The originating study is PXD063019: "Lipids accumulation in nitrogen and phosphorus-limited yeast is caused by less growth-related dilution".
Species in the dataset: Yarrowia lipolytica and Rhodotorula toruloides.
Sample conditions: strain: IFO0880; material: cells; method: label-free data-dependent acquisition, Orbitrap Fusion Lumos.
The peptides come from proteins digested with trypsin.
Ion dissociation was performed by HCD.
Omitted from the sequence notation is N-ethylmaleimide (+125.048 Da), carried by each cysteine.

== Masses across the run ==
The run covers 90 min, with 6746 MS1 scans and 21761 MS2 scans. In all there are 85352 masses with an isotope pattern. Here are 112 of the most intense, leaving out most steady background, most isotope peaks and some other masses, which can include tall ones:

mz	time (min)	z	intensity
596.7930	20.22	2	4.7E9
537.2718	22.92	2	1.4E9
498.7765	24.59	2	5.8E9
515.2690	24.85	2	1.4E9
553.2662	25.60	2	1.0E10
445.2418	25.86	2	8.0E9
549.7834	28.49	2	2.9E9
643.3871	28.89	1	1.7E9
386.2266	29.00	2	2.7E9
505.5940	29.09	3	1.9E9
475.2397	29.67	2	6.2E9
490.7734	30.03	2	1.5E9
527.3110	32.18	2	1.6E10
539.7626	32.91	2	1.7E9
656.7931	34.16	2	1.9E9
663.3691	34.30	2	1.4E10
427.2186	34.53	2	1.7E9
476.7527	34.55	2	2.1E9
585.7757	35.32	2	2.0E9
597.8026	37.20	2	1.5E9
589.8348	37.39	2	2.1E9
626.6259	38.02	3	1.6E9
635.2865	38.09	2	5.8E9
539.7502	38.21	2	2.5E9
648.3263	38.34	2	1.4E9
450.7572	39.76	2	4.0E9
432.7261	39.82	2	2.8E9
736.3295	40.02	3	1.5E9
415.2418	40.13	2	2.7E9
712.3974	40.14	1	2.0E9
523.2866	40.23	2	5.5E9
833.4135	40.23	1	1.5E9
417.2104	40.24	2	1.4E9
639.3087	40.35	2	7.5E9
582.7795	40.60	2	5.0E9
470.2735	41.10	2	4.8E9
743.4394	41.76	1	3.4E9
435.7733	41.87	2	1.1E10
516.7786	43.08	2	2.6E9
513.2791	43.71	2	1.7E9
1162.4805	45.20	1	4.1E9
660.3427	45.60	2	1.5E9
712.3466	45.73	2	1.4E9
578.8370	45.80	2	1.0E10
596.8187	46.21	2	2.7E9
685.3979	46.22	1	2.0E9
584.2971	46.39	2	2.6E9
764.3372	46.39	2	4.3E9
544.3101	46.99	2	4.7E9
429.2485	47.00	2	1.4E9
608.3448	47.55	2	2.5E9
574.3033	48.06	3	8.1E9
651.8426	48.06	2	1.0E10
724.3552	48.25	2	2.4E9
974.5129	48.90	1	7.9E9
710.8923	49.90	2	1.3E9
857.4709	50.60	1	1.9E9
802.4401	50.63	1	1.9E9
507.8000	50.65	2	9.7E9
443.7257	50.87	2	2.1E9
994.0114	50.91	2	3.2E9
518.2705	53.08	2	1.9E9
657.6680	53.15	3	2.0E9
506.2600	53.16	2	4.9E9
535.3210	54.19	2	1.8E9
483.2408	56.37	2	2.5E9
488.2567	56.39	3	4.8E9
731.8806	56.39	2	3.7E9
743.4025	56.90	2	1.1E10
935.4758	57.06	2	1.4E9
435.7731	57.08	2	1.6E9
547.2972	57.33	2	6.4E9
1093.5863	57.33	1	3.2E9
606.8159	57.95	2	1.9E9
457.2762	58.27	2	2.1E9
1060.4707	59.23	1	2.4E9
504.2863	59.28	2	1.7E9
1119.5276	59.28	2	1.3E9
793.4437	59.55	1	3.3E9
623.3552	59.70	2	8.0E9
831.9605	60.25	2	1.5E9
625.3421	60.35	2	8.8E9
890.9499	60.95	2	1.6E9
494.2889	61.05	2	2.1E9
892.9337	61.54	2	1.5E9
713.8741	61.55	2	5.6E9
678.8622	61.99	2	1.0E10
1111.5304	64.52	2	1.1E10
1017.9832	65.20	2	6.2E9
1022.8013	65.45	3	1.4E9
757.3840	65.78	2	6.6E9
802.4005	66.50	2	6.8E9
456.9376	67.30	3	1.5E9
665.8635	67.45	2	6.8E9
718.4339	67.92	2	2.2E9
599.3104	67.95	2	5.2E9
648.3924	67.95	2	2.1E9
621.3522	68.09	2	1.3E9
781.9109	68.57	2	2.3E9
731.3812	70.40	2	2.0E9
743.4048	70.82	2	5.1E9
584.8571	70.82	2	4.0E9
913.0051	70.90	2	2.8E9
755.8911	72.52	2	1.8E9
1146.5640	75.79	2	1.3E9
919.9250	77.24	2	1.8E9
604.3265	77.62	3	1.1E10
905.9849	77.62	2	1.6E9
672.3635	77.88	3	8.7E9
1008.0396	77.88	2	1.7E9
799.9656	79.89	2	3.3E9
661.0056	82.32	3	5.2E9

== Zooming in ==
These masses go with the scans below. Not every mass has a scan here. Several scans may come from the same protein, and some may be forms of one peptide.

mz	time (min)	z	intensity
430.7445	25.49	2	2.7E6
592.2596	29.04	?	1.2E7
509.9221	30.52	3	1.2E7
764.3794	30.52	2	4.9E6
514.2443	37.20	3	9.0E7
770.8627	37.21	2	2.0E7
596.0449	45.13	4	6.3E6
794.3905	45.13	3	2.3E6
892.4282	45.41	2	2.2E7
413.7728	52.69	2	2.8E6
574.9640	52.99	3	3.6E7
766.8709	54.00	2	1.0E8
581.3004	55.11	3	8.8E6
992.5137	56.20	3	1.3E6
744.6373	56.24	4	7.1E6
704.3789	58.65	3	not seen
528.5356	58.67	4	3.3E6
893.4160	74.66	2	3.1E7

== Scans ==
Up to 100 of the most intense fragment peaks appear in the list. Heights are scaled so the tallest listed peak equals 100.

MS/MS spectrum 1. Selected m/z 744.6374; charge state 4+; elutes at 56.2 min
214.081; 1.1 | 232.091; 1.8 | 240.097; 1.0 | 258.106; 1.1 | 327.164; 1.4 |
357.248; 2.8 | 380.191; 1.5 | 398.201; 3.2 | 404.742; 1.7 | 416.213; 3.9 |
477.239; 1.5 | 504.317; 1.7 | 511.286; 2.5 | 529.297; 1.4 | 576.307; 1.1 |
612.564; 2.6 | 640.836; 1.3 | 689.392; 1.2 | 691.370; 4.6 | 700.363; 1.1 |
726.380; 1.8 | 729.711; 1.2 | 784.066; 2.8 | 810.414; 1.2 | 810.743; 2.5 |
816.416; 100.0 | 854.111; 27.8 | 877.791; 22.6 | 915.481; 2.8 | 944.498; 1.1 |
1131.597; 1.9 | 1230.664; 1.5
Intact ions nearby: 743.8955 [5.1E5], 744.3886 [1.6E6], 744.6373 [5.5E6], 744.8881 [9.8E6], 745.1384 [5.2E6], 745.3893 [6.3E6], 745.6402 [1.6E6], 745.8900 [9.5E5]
Peak identities: [(214.08, "b3-H2O"), (232.09, "b3"), (327.16, "b4-H2O"), (398.20, "b5-H2O"), (404.74, "y7^2"), (416.21, "b5"), (511.29, "b6-H2O"), (529.30, "b6"), (691.37, "y19^3"), (729.71, "y20^3"), (784.07, "y21^3"), (816.42, "y22^3"), (854.11, "y23^3"), (877.79, "y24^3"), (915.48, "y25^3"), (944.50, "y26^3"), (1230.66, "y11-NH3")]
Candidate: SGSLALPYDSSPARPTQNLPDRPPVSPR [strong]
Protein: BY PROTMAP: gi|472581720|gb|EMS19443.1| TBC domain protein, Rab GTPase activator [Rhodosporidium toruloides NP11] gi|647398316|emb|CDR42109.1| RHTO0S06e09934g1_1 [Rhodosporidium toruloides] (FGENESH: predicted gene_3.575, A0A0K3CBJ9)
Likely co-fragmented peptide: EQVDDIVLVGGSTR [z=2] - b2 258.11, y5 477.24, y6 576.31, y7 689.39, y11 1131.60

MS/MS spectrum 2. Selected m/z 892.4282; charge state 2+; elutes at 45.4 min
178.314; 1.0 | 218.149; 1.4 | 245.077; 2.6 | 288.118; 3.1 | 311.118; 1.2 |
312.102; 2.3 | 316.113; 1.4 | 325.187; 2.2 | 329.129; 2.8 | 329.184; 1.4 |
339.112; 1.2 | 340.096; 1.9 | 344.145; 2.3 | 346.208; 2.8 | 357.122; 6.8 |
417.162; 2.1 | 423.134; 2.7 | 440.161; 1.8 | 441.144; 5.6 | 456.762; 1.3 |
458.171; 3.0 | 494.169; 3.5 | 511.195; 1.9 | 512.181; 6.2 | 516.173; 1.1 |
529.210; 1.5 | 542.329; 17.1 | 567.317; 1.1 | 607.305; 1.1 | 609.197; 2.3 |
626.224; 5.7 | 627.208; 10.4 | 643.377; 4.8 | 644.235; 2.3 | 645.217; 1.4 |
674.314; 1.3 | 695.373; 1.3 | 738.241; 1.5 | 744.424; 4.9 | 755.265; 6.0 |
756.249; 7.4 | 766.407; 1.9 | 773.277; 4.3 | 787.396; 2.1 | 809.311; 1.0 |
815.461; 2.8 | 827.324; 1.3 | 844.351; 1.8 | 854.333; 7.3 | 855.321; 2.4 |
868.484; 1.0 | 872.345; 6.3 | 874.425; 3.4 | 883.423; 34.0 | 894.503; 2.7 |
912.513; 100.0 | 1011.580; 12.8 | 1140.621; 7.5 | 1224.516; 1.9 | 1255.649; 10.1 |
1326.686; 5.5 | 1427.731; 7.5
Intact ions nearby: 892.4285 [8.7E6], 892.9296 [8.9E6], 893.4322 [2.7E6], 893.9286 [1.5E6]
Peak identities: [(218.15, "y2"), (245.08, "internal DE"), (288.12, "internal TAD"), (316.11, "internal ADE"), (325.19, "internal PVQ"), (329.13, "a2"), (329.18, "y3-NH3"), (339.11, "b2-H2O"), (340.10, "b2-NH3"), (344.15, "internal DEV"), (346.21, "y3"), (357.12, "b2"), (417.16, "internal TADE"), (440.16, "b3-H2O"), (441.14, "b3-NH3"), (456.76, "y9^2"), (458.17, "b3"), (511.20, "b4-H2O"), (512.18, "b4-NH3"), (516.17, "internal CTAD"), (529.21, "b4"), (542.33, "y5"), (567.32, "internal PATTPV"), (626.22, "b5-H2O"), (627.21, "b5-NH3"), (643.38, "y6"), (644.24, "b5"), (744.42, "y7"), (755.27, "b6-H2O"), (756.25, "b6-NH3"), (773.28, "b6"), (815.46, "y8"), (844.35, "a7"), (854.33, "b7-H2O"), (855.32, "b7-NH3"), (872.35, "b7"), (883.42, "p-H2O^2"), (894.50, "y9-H2O"), (912.51, "y9"), (1011.58, "y10"), (1140.62, "y11"), (1224.52, "b11-H2O"), (1255.65, "y12"), (1326.69, "y13"), (1427.73, "y14")]
Candidate: QCTADEVPATTPVQAK [very strong]
Protein: Pol II transcription elongation factor (FGENESH: predicted gene_2.220, A0A0K3C9I1)

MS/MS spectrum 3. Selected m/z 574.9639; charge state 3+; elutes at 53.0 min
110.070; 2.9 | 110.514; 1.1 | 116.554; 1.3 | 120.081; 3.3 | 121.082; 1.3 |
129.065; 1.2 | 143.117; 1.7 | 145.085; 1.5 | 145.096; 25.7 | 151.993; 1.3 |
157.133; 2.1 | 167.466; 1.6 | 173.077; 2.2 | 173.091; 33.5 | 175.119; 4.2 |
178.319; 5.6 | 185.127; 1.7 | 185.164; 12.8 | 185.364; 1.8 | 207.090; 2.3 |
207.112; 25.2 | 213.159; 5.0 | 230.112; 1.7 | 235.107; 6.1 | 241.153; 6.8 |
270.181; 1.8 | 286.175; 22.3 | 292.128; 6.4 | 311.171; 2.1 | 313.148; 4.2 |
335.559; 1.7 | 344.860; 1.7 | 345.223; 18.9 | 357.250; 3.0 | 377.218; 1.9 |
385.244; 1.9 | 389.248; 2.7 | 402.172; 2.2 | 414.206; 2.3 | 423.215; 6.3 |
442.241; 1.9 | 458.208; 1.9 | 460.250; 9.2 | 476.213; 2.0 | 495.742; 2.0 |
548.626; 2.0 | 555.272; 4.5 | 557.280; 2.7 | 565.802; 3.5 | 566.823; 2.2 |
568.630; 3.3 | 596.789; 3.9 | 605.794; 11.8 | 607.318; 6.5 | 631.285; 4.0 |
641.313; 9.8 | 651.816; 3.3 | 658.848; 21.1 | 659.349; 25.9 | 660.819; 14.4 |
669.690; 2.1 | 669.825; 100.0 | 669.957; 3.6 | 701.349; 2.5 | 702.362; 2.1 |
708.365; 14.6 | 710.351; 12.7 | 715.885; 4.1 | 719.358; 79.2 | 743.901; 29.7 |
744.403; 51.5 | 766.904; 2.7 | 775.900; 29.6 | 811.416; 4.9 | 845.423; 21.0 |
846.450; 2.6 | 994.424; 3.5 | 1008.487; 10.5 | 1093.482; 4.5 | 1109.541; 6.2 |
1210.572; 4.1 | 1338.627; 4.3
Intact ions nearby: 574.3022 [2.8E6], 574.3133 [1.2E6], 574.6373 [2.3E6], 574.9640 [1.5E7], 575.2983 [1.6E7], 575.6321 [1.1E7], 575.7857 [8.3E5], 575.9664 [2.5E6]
Peak identities: [(110.07, "imm H"), (120.08, "imm F"), (129.07, "internal GA"), (145.10, "a2"), (157.13, "internal AI-CO"), (173.09, "b2"), (175.12, "y1"), (185.13, "internal AI"), (185.16, "internal IV-CO"), (213.16, "internal IV"), (230.11, "internal GAT"), (270.18, "internal IVG"), (286.18, "b3"), (345.22, "y3"), (357.25, "a4"), (385.24, "b4"), (414.21, "y7-H2O^2"), (423.22, "y7^2"), (442.24, "y4-H2O"), (460.25, "y4"), (495.74, "y8-H2O^2"), (555.27, "y9^2"), (596.79, "y10-H2O^2"), (605.79, "y10^2"), (607.32, "y5"), (641.31, "y11^2"), (660.82, "y12-H2O^2"), (669.83, "y12^2"), (708.37, "y6"), (710.35, "y13-H2O^2"), (719.36, "y13^2"), (775.90, "y14^2"), (811.42, "y15^2"), (845.42, "y7"), (1008.49, "y8"), (1109.54, "y9"), (1210.57, "y10"), (1338.63, "y12")]
Candidate: TAIVGATTYHTFN[Deamidated]GLR [very strong]
Protein: Succinate dehydrogenase cytochrome b560 subunit (FGENESH: predicted gene_17.78, A0A0K3CP23)

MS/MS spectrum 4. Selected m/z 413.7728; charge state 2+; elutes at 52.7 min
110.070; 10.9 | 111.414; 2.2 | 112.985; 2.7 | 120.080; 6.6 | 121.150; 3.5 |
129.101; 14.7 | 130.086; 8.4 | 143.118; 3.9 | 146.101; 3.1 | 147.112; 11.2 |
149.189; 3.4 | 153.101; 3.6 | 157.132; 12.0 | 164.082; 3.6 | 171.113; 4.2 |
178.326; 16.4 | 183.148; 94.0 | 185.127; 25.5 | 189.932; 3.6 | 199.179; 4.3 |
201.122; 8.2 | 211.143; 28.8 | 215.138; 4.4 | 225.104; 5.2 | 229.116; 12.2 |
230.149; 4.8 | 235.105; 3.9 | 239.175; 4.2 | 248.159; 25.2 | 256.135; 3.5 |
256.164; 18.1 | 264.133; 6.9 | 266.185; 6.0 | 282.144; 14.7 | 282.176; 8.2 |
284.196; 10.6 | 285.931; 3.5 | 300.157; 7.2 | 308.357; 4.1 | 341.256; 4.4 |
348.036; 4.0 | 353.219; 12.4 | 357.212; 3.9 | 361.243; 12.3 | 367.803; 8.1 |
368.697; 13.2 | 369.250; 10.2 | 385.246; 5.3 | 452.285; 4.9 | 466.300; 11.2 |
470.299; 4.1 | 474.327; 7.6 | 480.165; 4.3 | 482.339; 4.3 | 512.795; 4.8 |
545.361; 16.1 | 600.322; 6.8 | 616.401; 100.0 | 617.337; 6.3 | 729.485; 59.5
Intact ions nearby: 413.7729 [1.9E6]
Peak identities: [(129.10, "y1-H2O"), (130.09, "y1-NH3"), (147.11, "y1"), (157.13, "internal LA-CO"), (183.15, "a2"), (185.13, "internal LA"), (211.14, "b2"), (215.14, "internal LT"), (230.15, "y2-H2O"), (248.16, "y2"), (256.16, "internal LAA"), (282.18, "b3"), (353.22, "b4"), (361.24, "y3"), (369.25, "internal LAAL"), (466.30, "b5"), (474.33, "y4"), (545.36, "y5"), (616.40, "y6"), (729.49, "y7")]
Candidate: PLAALLTK [very strong]
Protein: BY PROTMAP: gi|472581720|gb|EMS19443.1| TBC domain protein, Rab GTPase activator [Rhodosporidium toruloides NP11] gi|647398316|emb|CDR42109.1| RHTO0S06e09934g1_1 [Rhodosporidium toruloides] (FGENESH: predicted gene_3.575, A0A0K3CBJ9)

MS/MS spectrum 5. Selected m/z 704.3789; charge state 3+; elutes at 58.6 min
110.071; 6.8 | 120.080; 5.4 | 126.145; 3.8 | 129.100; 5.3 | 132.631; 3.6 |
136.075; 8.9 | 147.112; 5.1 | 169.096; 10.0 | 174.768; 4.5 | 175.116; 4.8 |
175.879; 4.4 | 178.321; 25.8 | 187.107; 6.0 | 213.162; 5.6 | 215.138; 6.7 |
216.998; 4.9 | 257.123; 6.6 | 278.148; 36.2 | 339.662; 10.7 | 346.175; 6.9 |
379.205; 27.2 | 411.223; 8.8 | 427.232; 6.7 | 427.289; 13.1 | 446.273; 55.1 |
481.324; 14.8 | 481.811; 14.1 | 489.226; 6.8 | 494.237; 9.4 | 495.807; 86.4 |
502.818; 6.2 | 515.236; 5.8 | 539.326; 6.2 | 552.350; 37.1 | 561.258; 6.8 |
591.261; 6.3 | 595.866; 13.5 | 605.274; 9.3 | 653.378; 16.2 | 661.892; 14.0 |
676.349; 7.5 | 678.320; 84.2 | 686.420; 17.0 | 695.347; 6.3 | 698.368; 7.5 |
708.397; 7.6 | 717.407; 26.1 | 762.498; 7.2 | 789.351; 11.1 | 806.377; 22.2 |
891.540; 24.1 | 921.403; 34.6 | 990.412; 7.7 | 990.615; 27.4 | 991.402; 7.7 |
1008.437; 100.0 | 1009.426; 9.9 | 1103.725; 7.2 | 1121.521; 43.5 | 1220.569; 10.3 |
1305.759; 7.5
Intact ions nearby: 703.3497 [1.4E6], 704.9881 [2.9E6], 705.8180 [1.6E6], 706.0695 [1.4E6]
Peak identities: [(120.08, "imm F"), (169.10, "internal PA"), (175.12, "y1"), (213.16, "internal VL"), (339.66, "y6^2"), (379.21, "y3"), (411.22, "internal PALE"), (446.27, "b8^2"), (481.32, "b4"), (494.24, "y4"), (495.81, "b9^2"), (552.35, "b10^2"), (561.26, "y10^2"), (595.87, "b11^2"), (653.38, "b12^2"), (678.32, "y6"), (698.37, "p-H2O^3"), (708.40, "b13-H2O^2"), (717.41, "b13^2"), (762.50, "b7"), (789.35, "y7-NH3"), (806.38, "y7"), (891.54, "b8"), (921.40, "y8"), (990.62, "b9"), (991.40, "y9-NH3"), (1008.44, "y9"), (1121.52, "y10"), (1305.76, "b12")]
Candidate: RKPVPALEVLSDQPSDFGR [very strong]
Protein: BY PROTMAP: gi|472581720|gb|EMS19443.1| TBC domain protein, Rab GTPase activator [Rhodosporidium toruloides NP11] gi|647398316|emb|CDR42109.1| RHTO0S06e09934g1_1 [Rhodosporidium toruloides] (FGENESH: predicted gene_3.575, A0A0K3CBJ9)

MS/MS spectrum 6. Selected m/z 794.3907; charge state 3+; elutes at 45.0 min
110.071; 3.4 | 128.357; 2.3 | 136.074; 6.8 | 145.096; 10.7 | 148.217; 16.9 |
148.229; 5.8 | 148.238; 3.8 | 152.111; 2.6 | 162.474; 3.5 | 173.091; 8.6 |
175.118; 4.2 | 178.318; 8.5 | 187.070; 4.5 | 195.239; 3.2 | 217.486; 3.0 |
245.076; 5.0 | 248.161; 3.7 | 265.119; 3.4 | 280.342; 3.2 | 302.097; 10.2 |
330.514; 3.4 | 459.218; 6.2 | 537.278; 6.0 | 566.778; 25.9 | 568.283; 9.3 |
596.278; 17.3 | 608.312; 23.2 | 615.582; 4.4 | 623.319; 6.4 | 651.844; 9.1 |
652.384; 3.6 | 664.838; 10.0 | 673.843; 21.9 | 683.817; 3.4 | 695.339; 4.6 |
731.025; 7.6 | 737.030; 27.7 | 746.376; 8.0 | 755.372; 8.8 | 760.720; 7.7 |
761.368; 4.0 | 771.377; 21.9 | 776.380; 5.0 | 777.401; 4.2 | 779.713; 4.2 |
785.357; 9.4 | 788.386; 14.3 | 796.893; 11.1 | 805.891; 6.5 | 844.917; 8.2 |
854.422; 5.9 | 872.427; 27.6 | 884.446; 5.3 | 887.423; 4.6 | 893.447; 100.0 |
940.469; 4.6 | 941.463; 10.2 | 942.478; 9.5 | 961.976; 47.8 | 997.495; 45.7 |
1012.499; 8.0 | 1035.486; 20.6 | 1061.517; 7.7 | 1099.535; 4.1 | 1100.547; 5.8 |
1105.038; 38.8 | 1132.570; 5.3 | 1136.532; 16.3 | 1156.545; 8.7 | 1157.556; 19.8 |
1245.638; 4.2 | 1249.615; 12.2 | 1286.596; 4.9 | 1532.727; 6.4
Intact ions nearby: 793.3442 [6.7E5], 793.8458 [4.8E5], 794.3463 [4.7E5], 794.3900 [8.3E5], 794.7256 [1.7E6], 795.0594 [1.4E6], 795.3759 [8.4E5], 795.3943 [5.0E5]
Peak identities: [(110.07, "imm H"), (136.07, "imm Y"), (145.10, "a2"), (173.09, "b2"), (175.12, "y1"), (187.07, "internal AD"), (265.12, "internal TY"), (459.22, "b5"), (537.28, "internal PRPAD"), (566.78, "b11^2"), (568.28, "a6"), (596.28, "b6"), (608.31, "y6"), (623.32, "b12^2"), (664.84, "b13-H2O^2"), (673.84, "b13^2"), (737.03, "y20^3"), (746.38, "b14-H2O^2"), (755.37, "b14^2"), (771.38, "y7"), (788.39, "p-H2O^3"), (796.89, "b15-H2O^2"), (805.89, "b15^2"), (844.92, "y15^2"), (854.42, "y8-H2O"), (872.43, "y8"), (884.45, "y16-H2O^2"), (887.42, "b16^2"), (893.45, "y16^2"), (961.98, "y17^2"), (997.50, "y18^2"), (1035.49, "y9"), (1061.52, "y19^2"), (1105.04, "y20^2"), (1136.53, "y10"), (1245.64, "b12"), (1249.62, "y11"), (1532.73, "y14")]
Candidate: TASQAHPRPADITYTYGTAGFR [very strong]
Protein: Phosphoacetylglucosamine mutase (AAT19DRAFT_12965, A0A2T0AD76)

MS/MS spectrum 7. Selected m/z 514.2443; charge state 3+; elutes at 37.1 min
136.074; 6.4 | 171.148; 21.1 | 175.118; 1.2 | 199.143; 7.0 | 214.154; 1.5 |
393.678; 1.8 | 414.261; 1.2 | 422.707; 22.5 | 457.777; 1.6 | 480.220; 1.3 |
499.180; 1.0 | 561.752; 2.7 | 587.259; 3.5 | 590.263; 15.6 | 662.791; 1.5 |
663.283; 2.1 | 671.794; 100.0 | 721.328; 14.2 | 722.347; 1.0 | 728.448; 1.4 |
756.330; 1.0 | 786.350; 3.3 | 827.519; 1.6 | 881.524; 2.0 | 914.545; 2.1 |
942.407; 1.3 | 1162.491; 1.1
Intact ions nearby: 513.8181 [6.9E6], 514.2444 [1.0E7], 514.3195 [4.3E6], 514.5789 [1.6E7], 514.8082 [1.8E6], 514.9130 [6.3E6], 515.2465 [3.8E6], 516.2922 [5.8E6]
Peak identities: [(136.07, "imm Y"), (171.15, "a2"), (175.12, "y1"), (199.14, "b2"), (422.71, "y6^2"), (480.22, "y7^2"), (499.18, "internal YGYD"), (561.75, "y8^2"), (587.26, "y4"), (590.26, "y9^2"), (662.79, "y10-H2O^2"), (663.28, "y10-NH3^2"), (671.79, "y10^2"), (721.33, "y11^2"), (942.41, "y7-NH3"), (1162.49, "y9-NH3")]
Candidate: VVYGYDTRPSCR [very strong]
Protein: Phosphoacetylglucosamine mutase (AAT19DRAFT_12965, A0A2T0AD76)

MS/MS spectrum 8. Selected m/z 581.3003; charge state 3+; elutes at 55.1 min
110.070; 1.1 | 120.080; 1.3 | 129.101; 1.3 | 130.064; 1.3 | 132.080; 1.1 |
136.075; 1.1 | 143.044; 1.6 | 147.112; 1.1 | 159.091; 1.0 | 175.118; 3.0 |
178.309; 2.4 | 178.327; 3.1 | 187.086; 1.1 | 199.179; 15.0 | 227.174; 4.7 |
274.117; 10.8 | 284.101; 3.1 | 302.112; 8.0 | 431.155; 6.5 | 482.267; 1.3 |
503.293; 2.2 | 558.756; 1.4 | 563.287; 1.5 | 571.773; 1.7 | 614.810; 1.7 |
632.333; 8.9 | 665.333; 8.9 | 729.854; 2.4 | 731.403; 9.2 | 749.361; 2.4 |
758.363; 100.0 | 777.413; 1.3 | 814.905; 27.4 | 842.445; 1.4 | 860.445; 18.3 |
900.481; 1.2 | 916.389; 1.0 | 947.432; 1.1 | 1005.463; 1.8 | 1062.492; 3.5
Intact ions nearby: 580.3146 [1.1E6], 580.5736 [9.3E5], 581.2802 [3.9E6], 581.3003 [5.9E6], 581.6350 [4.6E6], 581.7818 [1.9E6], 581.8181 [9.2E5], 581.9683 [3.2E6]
Peak identities: [(175.12, "y1"), (199.18, "a2"), (227.17, "b2"), (614.81, "y9^2"), (665.33, "y10^2"), (729.85, "y11^2"), (749.36, "y12-H2O^2"), (758.36, "y12^2"), (814.91, "y13^2")]
Candidate: ILGETALQVEECRR [strong]
Protein: RSC complex subunit Rsc9 (AAT19DRAFT_14188, A0A2T0AB17)
Likely co-fragmented peptide: DWEVENTLR [z=2] - b2 302.11, b3 431.16, y4 503.29, y5 632.33, y6 731.40, y7 860.45

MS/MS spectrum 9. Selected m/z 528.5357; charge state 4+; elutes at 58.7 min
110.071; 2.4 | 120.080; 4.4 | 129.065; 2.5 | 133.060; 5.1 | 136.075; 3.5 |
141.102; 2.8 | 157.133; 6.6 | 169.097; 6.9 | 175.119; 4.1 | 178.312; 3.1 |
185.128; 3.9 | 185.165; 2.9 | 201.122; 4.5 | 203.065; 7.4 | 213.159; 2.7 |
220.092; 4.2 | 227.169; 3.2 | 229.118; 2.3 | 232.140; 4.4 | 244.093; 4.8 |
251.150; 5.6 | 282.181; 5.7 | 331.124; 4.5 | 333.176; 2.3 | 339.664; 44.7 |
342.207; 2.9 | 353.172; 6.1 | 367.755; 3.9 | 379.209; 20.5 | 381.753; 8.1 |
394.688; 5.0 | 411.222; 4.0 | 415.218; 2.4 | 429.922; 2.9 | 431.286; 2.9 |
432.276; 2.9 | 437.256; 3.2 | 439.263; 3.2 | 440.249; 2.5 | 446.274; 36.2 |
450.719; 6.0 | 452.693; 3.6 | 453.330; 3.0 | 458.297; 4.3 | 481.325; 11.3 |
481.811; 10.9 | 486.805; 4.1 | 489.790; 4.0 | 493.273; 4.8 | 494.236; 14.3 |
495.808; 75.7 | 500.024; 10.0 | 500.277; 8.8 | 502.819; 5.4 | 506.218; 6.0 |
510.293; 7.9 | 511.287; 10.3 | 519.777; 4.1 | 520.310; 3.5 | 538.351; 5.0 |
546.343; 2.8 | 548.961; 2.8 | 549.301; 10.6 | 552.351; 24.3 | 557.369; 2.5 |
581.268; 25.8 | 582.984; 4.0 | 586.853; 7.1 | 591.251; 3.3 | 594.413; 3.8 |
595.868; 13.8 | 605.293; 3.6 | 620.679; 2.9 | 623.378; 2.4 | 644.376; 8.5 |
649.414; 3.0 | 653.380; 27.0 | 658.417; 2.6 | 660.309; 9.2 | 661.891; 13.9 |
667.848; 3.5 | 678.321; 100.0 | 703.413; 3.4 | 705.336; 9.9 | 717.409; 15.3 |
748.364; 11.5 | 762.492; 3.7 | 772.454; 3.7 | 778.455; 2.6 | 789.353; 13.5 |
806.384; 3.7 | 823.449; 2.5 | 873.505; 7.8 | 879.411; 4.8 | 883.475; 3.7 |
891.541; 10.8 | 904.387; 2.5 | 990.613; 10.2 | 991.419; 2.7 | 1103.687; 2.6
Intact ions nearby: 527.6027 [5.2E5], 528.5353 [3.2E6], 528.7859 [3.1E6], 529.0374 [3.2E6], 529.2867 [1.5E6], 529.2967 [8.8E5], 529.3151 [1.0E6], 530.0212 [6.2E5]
Same neutral mass as scan 5, in a different charge state and at about the same time. The peaks in common include scan 5's b12^2, b13^2, y1, y3, y4, y6, y6^2 and y7.
Peak identities: [(120.08, "imm F"), (141.10, "internal PA-CO"), (157.13, "internal AL-CO"), (169.10, "internal PA"), (175.12, "y1"), (185.13, "internal AL"), (185.17, "internal VL-CO"), (201.12, "internal LS"), (203.07, "internal SD"), (213.16, "internal VL"), (229.12, "internal EV"), (232.14, "y2"), (244.09, "internal DQ"), (282.18, "internal PAL"), (331.12, "internal SDQ"), (339.66, "y6^2"), (379.21, "y3"), (381.75, "b7^2"), (394.69, "y7-H2O^2"), (411.22, "internal PALE"), (415.22, "internal VLSD"), (446.27, "b8^2"), (452.69, "y8-NH3^2"), (453.33, "a4"), (481.33, "b4"), (486.81, "b9-H2O^2"), (494.24, "y4"), (495.81, "b9^2"), (510.29, "internal PALEV"), (552.35, "b10^2"), (581.27, "y5"), (595.87, "b11^2"), (623.38, "internal PALEVL"), (644.38, "b12-H2O^2"), (649.41, "b6"), (653.38, "b12^2"), (660.31, "y6-H2O"), (678.32, "y6"), (717.41, "b13^2"), (762.49, "b7"), (789.35, "y7-NH3"), (806.38, "y7"), (891.54, "b8"), (904.39, "y8-NH3"), (990.61, "b9"), (991.42, "y9-NH3"), (1103.69, "b10")]
Candidate: RKPVPALEVLSDQPSDFGR [very strong]
Protein: BY PROTMAP: gi|472581720|gb|EMS19443.1| TBC domain protein, Rab GTPase activator [Rhodosporidium toruloides NP11] gi|647398316|emb|CDR42109.1| RHTO0S06e09934g1_1 [Rhodosporidium toruloides] (FGENESH: predicted gene_3.575, A0A0K3CBJ9)

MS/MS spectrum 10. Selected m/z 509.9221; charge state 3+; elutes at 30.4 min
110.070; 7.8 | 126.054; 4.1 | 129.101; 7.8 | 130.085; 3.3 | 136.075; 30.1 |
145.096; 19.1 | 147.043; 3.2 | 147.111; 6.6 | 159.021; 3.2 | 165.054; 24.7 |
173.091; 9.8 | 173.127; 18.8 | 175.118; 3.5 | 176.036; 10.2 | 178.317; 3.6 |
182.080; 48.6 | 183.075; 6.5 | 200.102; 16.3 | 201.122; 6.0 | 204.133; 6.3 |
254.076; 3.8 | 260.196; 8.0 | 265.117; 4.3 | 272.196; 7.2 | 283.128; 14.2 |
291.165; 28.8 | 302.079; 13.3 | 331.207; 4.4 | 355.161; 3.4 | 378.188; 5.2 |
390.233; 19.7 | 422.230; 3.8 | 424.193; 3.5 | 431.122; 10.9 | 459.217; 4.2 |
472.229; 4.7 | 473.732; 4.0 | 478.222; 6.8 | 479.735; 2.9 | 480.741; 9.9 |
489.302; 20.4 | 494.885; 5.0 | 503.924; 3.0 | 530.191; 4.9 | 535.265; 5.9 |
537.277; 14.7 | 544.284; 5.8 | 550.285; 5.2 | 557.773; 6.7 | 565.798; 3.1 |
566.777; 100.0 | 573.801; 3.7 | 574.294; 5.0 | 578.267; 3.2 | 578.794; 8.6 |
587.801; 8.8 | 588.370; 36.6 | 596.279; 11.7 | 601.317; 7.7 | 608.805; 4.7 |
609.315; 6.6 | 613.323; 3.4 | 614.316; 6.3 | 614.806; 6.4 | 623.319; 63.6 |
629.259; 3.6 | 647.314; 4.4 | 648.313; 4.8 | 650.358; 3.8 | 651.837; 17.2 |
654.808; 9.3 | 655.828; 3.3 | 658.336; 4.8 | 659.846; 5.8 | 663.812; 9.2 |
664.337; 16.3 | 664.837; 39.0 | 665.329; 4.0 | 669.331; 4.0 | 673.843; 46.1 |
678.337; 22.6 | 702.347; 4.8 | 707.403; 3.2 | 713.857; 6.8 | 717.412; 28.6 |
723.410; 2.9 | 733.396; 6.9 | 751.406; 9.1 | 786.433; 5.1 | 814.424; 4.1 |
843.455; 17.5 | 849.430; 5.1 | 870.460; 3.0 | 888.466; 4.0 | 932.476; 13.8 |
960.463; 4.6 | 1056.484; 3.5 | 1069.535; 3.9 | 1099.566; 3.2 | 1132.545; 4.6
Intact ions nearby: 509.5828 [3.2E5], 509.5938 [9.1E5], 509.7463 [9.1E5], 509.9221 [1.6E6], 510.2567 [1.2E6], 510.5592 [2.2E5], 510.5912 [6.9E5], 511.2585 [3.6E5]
Against scan 6, this peptide measures about 853.41 Da lighter. Recurring here: that scan's b2, b5, b6, b11^2, b12^2 and b13^2. Shifted by that mass, divided by the ion's charge: that scan's y9 to 182.08 (y1 here), y10 to 283.13 (y2 here), y17^2 to 535.27 (y9^2 here), y20^2 to 678.34 (y12^2 here).
Peak identities: [(110.07, "imm H"), (136.08, "imm Y"), (145.10, "a2"), (173.09, "b2"), (182.08, "y1"), (200.10, "internal QA"), (265.12, "y2-H2O"), (283.13, "y2"), (424.19, "internal SQAH"), (459.22, "b5"), (503.92, "p-H2O^3"), (535.27, "y9^2"), (537.28, "internal PRPAD"), (557.77, "b11-H2O^2"), (566.78, "b11^2"), (578.27, "b6-H2O"), (596.28, "b6"), (614.32, "b12-H2O^2"), (614.81, "b12-NH3^2"), (623.32, "b12^2"), (650.36, "internal PRPADI"), (664.84, "b13-H2O^2"), (665.33, "b13-NH3^2"), (669.33, "y12-H2O^2"), (673.84, "b13^2"), (678.34, "y12^2"), (713.86, "y13^2"), (849.43, "b8"), (932.48, "y8"), (1069.54, "y9"), (1132.55, "b11")]
Candidate: TASQAHPRPADITY [very strong]
Protein: Phosphoacetylglucosamine mutase (AAT19DRAFT_12965, A0A2T0AD76)

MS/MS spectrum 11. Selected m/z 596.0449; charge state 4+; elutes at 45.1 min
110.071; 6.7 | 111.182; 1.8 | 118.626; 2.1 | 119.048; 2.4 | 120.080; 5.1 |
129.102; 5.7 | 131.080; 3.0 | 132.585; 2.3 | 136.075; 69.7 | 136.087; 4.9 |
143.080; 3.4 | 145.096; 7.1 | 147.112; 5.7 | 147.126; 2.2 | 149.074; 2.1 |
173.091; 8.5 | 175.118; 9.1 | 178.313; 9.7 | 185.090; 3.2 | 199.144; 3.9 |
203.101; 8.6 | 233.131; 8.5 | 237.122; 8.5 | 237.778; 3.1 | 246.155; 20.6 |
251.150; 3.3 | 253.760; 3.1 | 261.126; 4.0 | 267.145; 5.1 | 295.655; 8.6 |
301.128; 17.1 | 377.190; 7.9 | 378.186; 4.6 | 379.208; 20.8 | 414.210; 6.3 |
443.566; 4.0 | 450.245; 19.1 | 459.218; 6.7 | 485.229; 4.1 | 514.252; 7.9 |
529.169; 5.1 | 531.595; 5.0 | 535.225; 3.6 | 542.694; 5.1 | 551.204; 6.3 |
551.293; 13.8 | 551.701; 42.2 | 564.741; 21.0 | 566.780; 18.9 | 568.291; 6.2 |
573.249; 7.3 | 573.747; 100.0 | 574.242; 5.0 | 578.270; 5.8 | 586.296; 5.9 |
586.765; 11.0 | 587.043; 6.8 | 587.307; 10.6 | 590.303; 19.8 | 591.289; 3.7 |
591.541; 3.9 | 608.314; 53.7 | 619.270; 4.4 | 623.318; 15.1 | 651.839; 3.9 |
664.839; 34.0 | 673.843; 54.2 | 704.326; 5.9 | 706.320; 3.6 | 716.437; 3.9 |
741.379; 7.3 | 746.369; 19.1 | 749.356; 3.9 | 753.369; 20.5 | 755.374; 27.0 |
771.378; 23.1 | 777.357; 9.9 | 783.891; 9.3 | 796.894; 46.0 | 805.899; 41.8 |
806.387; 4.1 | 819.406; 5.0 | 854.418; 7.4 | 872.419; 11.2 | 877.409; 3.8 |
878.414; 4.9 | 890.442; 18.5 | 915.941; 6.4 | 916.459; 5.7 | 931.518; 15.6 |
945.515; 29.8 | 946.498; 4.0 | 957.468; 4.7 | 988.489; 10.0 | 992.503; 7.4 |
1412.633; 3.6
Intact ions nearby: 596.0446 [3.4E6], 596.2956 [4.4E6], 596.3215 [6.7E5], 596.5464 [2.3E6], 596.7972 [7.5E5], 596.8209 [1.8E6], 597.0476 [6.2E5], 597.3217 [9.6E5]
Same neutral mass as scan 6, at another charge and at about the same time. Shared peaks include scan 6's b12^2, b13^2, b14^2, b15^2, y1, y6, y7 and y8.
Peak identities: [(110.07, "imm H"), (120.08, "imm F"), (136.08, "imm Y"), (145.10, "a2"), (173.09, "b2"), (175.12, "y1"), (267.15, "y5-H2O^2"), (295.66, "y6-H2O^2"), (377.19, "y7-H2O^2"), (378.19, "b11^3"), (379.21, "y3"), (450.25, "y4"), (459.22, "b5"), (551.29, "y5"), (566.78, "b11^2"), (578.27, "b6-H2O"), (590.30, "y6-H2O"), (591.29, "y6-NH3"), (591.54, "p-H2O^4"), (608.31, "y6"), (623.32, "b12^2"), (664.84, "b13-H2O^2"), (673.84, "b13^2"), (746.37, "b14-H2O^2"), (753.37, "y7-H2O"), (755.37, "b14^2"), (771.38, "y7"), (796.89, "b15-H2O^2"), (805.90, "b15^2"), (854.42, "y8-H2O"), (872.42, "y8"), (878.41, "b16-H2O^2"), (915.94, "b17^2"), (957.47, "b18-H2O^2"), (988.49, "y18-H2O^2")]
Candidate: TASQAHPRPADITYTYGTAGFR [very strong]
Protein: Phosphoacetylglucosamine mutase (AAT19DRAFT_12965, A0A2T0AD76)

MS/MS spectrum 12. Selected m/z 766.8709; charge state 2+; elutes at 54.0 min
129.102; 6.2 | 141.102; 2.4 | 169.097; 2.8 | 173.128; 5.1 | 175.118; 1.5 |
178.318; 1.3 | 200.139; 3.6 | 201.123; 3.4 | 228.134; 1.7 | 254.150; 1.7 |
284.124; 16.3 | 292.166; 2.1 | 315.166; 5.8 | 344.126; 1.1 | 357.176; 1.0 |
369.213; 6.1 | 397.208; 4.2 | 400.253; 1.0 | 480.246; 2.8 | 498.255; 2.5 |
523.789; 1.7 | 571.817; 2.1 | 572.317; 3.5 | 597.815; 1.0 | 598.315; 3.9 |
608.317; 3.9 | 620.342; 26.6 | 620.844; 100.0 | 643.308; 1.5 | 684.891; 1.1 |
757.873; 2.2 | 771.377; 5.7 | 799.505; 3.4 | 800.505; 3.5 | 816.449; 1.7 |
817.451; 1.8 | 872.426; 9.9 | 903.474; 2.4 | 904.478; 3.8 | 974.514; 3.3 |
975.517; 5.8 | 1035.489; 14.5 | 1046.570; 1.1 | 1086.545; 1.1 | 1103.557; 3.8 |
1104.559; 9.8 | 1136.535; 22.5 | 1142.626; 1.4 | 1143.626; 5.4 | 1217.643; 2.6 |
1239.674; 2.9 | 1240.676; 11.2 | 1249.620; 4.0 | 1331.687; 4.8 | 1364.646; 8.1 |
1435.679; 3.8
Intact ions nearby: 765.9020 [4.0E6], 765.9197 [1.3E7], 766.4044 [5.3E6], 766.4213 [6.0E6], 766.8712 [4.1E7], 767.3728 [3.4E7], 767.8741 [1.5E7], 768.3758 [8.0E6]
Compared with scan 6, the neutral mass is about 848.42 Da lighter. Recurring here: scan 6's y1, y6, y7, y8, y9, y10 and y11. Shifted by that mass: scan 6's b12 to 397.21 (b4 here).
Peak identities: [(141.10, "a2"), (169.10, "b2"), (175.12, "y1"), (284.12, "b3"), (369.21, "a4"), (397.21, "b4"), (480.25, "b5-H2O"), (498.26, "b5"), (608.32, "y6"), (643.31, "b6-H2O"), (757.87, "p-H2O^2"), (771.38, "y7"), (872.43, "y8"), (1035.49, "y9"), (1136.54, "y10"), (1249.62, "y11"), (1364.65, "y12"), (1435.68, "y13")]
Candidate: PADITYTYGTAGFR [very strong]
Protein: Phosphoacetylglucosamine mutase (AAT19DRAFT_12965, A0A2T0AD76)

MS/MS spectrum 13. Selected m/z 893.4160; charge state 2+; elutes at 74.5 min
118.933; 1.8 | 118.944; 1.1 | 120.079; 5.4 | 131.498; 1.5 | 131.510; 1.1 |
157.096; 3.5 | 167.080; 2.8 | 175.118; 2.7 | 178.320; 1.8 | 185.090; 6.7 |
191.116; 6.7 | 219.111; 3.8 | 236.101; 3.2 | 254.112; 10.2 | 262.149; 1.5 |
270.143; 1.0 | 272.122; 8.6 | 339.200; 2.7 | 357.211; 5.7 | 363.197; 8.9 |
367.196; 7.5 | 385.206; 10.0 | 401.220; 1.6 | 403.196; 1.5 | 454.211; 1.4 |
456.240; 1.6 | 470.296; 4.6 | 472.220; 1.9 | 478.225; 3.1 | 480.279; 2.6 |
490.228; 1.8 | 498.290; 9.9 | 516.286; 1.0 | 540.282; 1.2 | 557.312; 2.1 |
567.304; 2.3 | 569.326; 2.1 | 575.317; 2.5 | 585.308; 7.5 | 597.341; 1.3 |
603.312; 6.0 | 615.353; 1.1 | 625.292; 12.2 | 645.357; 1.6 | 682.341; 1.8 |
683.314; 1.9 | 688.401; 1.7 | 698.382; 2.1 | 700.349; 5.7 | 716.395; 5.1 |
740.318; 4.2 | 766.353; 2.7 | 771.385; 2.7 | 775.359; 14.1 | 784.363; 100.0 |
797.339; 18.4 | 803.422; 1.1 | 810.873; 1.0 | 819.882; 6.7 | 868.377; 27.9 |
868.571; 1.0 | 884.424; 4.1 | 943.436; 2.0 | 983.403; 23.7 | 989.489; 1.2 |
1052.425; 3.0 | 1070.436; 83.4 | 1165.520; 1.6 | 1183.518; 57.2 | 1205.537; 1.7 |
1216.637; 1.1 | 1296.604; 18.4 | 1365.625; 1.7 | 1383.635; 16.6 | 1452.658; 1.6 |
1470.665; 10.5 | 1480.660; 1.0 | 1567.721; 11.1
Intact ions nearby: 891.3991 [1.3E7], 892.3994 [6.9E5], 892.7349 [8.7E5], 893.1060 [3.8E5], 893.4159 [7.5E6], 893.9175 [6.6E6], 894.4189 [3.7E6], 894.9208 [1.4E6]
Peak identities: [(120.08, "imm F"), (157.10, "internal PS-CO"), (167.08, "internal PS-H2O"), (175.12, "y1"), (185.09, "internal PS"), (191.12, "a2"), (219.11, "b2"), (254.11, "internal PSS-H2O"), (262.15, "y2"), (272.12, "internal PSS"), (363.20, "y3"), (385.21, "internal PSSL"), (403.20, "b4"), (472.22, "b5-H2O"), (478.23, "y4"), (490.23, "b5"), (498.29, "internal PSSLL"), (575.32, "a6"), (603.31, "b6"), (625.29, "y5"), (683.31, "y13-H2O^2"), (688.40, "a7"), (698.38, "b7-H2O"), (716.40, "b7"), (740.32, "y6"), (775.36, "y15-H2O^2"), (784.36, "y15^2"), (797.34, "y7"), (803.42, "b8"), (810.87, "y16-H2O^2"), (819.88, "y16^2"), (868.38, "y8"), (983.40, "y9"), (989.49, "b10"), (1052.43, "y10-H2O"), (1070.44, "y10"), (1183.52, "y11"), (1296.60, "y12"), (1365.63, "y13-H2O"), (1383.64, "y13"), (1452.66, "y14-H2O"), (1470.67, "y14"), (1567.72, "y15")]
Candidate: FAPSSLLSDAGDFDTSR [very strong]
Protein: RHTO0S01e11342g1_1 (RHTO0S_01e11342g, A0A061AEJ9)

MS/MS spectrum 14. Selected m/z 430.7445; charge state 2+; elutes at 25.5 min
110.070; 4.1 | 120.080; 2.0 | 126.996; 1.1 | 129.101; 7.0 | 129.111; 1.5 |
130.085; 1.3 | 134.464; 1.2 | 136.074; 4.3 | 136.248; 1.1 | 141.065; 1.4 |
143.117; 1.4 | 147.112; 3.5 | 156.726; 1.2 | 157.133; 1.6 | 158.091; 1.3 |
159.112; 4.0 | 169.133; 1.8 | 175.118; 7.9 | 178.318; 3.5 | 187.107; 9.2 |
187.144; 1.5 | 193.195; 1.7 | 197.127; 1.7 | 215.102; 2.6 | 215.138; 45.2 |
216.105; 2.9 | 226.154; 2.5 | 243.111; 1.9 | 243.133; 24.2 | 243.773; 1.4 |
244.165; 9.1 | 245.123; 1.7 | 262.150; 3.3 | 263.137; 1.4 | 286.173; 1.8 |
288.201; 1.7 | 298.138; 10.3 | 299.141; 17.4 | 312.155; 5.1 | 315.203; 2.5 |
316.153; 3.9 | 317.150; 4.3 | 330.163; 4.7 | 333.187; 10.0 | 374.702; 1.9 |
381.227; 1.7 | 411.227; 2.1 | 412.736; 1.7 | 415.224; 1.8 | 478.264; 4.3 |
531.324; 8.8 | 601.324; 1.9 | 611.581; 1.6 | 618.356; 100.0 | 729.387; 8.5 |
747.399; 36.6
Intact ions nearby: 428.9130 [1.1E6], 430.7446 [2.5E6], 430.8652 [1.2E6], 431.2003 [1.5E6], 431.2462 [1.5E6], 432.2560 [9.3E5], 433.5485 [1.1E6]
Peak identities: [(158.09, "y1-NH3"), (159.11, "internal SV-CO"), (175.12, "y1"), (187.11, "internal SV"), (215.14, "a2"), (243.13, "b2"), (245.12, "y2-NH3"), (262.15, "y2"), (286.17, "internal SVV"), (312.16, "b3-H2O"), (330.16, "b3"), (333.19, "y3"), (411.23, "b4-H2O"), (415.22, "y4-NH3"), (531.32, "y5"), (601.32, "y6-NH3"), (618.36, "y6"), (729.39, "y7-H2O"), (747.40, "y7")]
Candidate: IESVVASR [strong]
Protein: Pol II transcription elongation factor (FGENESH: predicted gene_2.220, A0A0K3C9I1)

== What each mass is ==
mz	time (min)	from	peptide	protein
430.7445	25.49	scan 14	IESVVASR	Pol II transcription elongation factor (A0A0K3C9I1)
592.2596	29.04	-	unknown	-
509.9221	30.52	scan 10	TASQAHPRPADITY	Phosphoacetylglucosamine mutase (A0A2T0AD76)
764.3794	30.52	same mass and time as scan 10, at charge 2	TASQAHPRPADITY	Phosphoacetylglucosamine mutase (A0A2T0AD76)
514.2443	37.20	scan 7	VVYGYDTRPSCR	Phosphoacetylglucosamine mutase (A0A2T0AD76)
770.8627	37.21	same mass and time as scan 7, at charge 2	VVYGYDTRPSCR	Phosphoacetylglucosamine mutase (A0A2T0AD76)
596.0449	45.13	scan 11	TASQAHPRPADITYTYGTAGFR	Phosphoacetylglucosamine mutase (A0A2T0AD76)
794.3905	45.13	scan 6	TASQAHPRPADITYTYGTAGFR	Phosphoacetylglucosamine mutase (A0A2T0AD76)
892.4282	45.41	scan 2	QCTADEVPATTPVQAK	Pol II transcription elongation factor (A0A0K3C9I1)
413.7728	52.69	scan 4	PLAALLTK	BY PROTMAP: gi|472581720|gb|EMS19443.1| TBC domain protein, Rab GTPase activator [Rhodosporidium toruloides NP11] gi|647398316|emb|CDR42109.1| RHTO0S06e09934g1_1 [Rhodosporidium toruloides] (A0A0K3CBJ9)
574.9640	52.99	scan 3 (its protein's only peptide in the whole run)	TAIVGATTYHTFN[Deamidated]GLR	Succinate dehydrogenase cytochrome b560 subunit (A0A0K3CP23) (rests on one peptide)
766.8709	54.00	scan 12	PADITYTYGTAGFR	Phosphoacetylglucosamine mutase (A0A2T0AD76)
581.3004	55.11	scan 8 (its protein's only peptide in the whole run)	ILGETALQVEECRR	RSC complex subunit Rsc9 (A0A2T0AB17) (rests on one peptide)
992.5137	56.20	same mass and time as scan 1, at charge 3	SGSLALPYDSSPARPTQNLPDRPPVSPR	BY PROTMAP: gi|472581720|gb|EMS19443.1| TBC domain protein, Rab GTPase activator [Rhodosporidium toruloides NP11] gi|647398316|emb|CDR42109.1| RHTO0S06e09934g1_1 [Rhodosporidium toruloides] (A0A0K3CBJ9)
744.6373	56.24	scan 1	SGSLALPYDSSPARPTQNLPDRPPVSPR	BY PROTMAP: gi|472581720|gb|EMS19443.1| TBC domain protein, Rab GTPase activator [Rhodosporidium toruloides NP11] gi|647398316|emb|CDR42109.1| RHTO0S06e09934g1_1 [Rhodosporidium toruloides] (A0A0K3CBJ9)
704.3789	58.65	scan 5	RKPVPALEVLSDQPSDFGR	BY PROTMAP: gi|472581720|gb|EMS19443.1| TBC domain protein, Rab GTPase activator [Rhodosporidium toruloides NP11] gi|647398316|emb|CDR42109.1| RHTO0S06e09934g1_1 [Rhodosporidium toruloides] (A0A0K3CBJ9)
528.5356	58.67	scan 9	RKPVPALEVLSDQPSDFGR	BY PROTMAP: gi|472581720|gb|EMS19443.1| TBC domain protein, Rab GTPase activator [Rhodosporidium toruloides NP11] gi|647398316|emb|CDR42109.1| RHTO0S06e09934g1_1 [Rhodosporidium toruloides] (A0A0K3CBJ9)
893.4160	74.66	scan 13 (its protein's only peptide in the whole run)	FAPSSLLSDAGDFDTSR	RHTO0S01e11342g1_1 (A0A061AEJ9) (rests on one peptide)

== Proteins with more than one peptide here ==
- Scans 1, 4, 5 and 9: 3 peptides of BY PROTMAP: gi|472581720|gb|EMS19443.1| TBC domain protein, Rab GTPase activator [Rhodosporidium toruloides NP11] gi|647398316|emb|CDR42109.1| RHTO0S06e09934g1_1 [Rhodosporidium toruloides] (FGENESH: predicted gene_3.575, A0A0K3CBJ9). These scans cover residues 180-198, 621-648 and 952-959 of its 1341 residues.
- Scans 2 and 14: 2 peptides of Pol II transcription elongation factor (FGENESH: predicted gene_2.220, A0A0K3C9I1). These scans cover residues 379-394 and 571-578 of its 587 residues.
- Scans 6, 7, 10, 11 and 12: 4 peptides of Phosphoacetylglucosamine mutase (AAT19DRAFT_12965, A0A2T0AD76). These scans cover residues 10-31 and 127-138 of its 547 residues.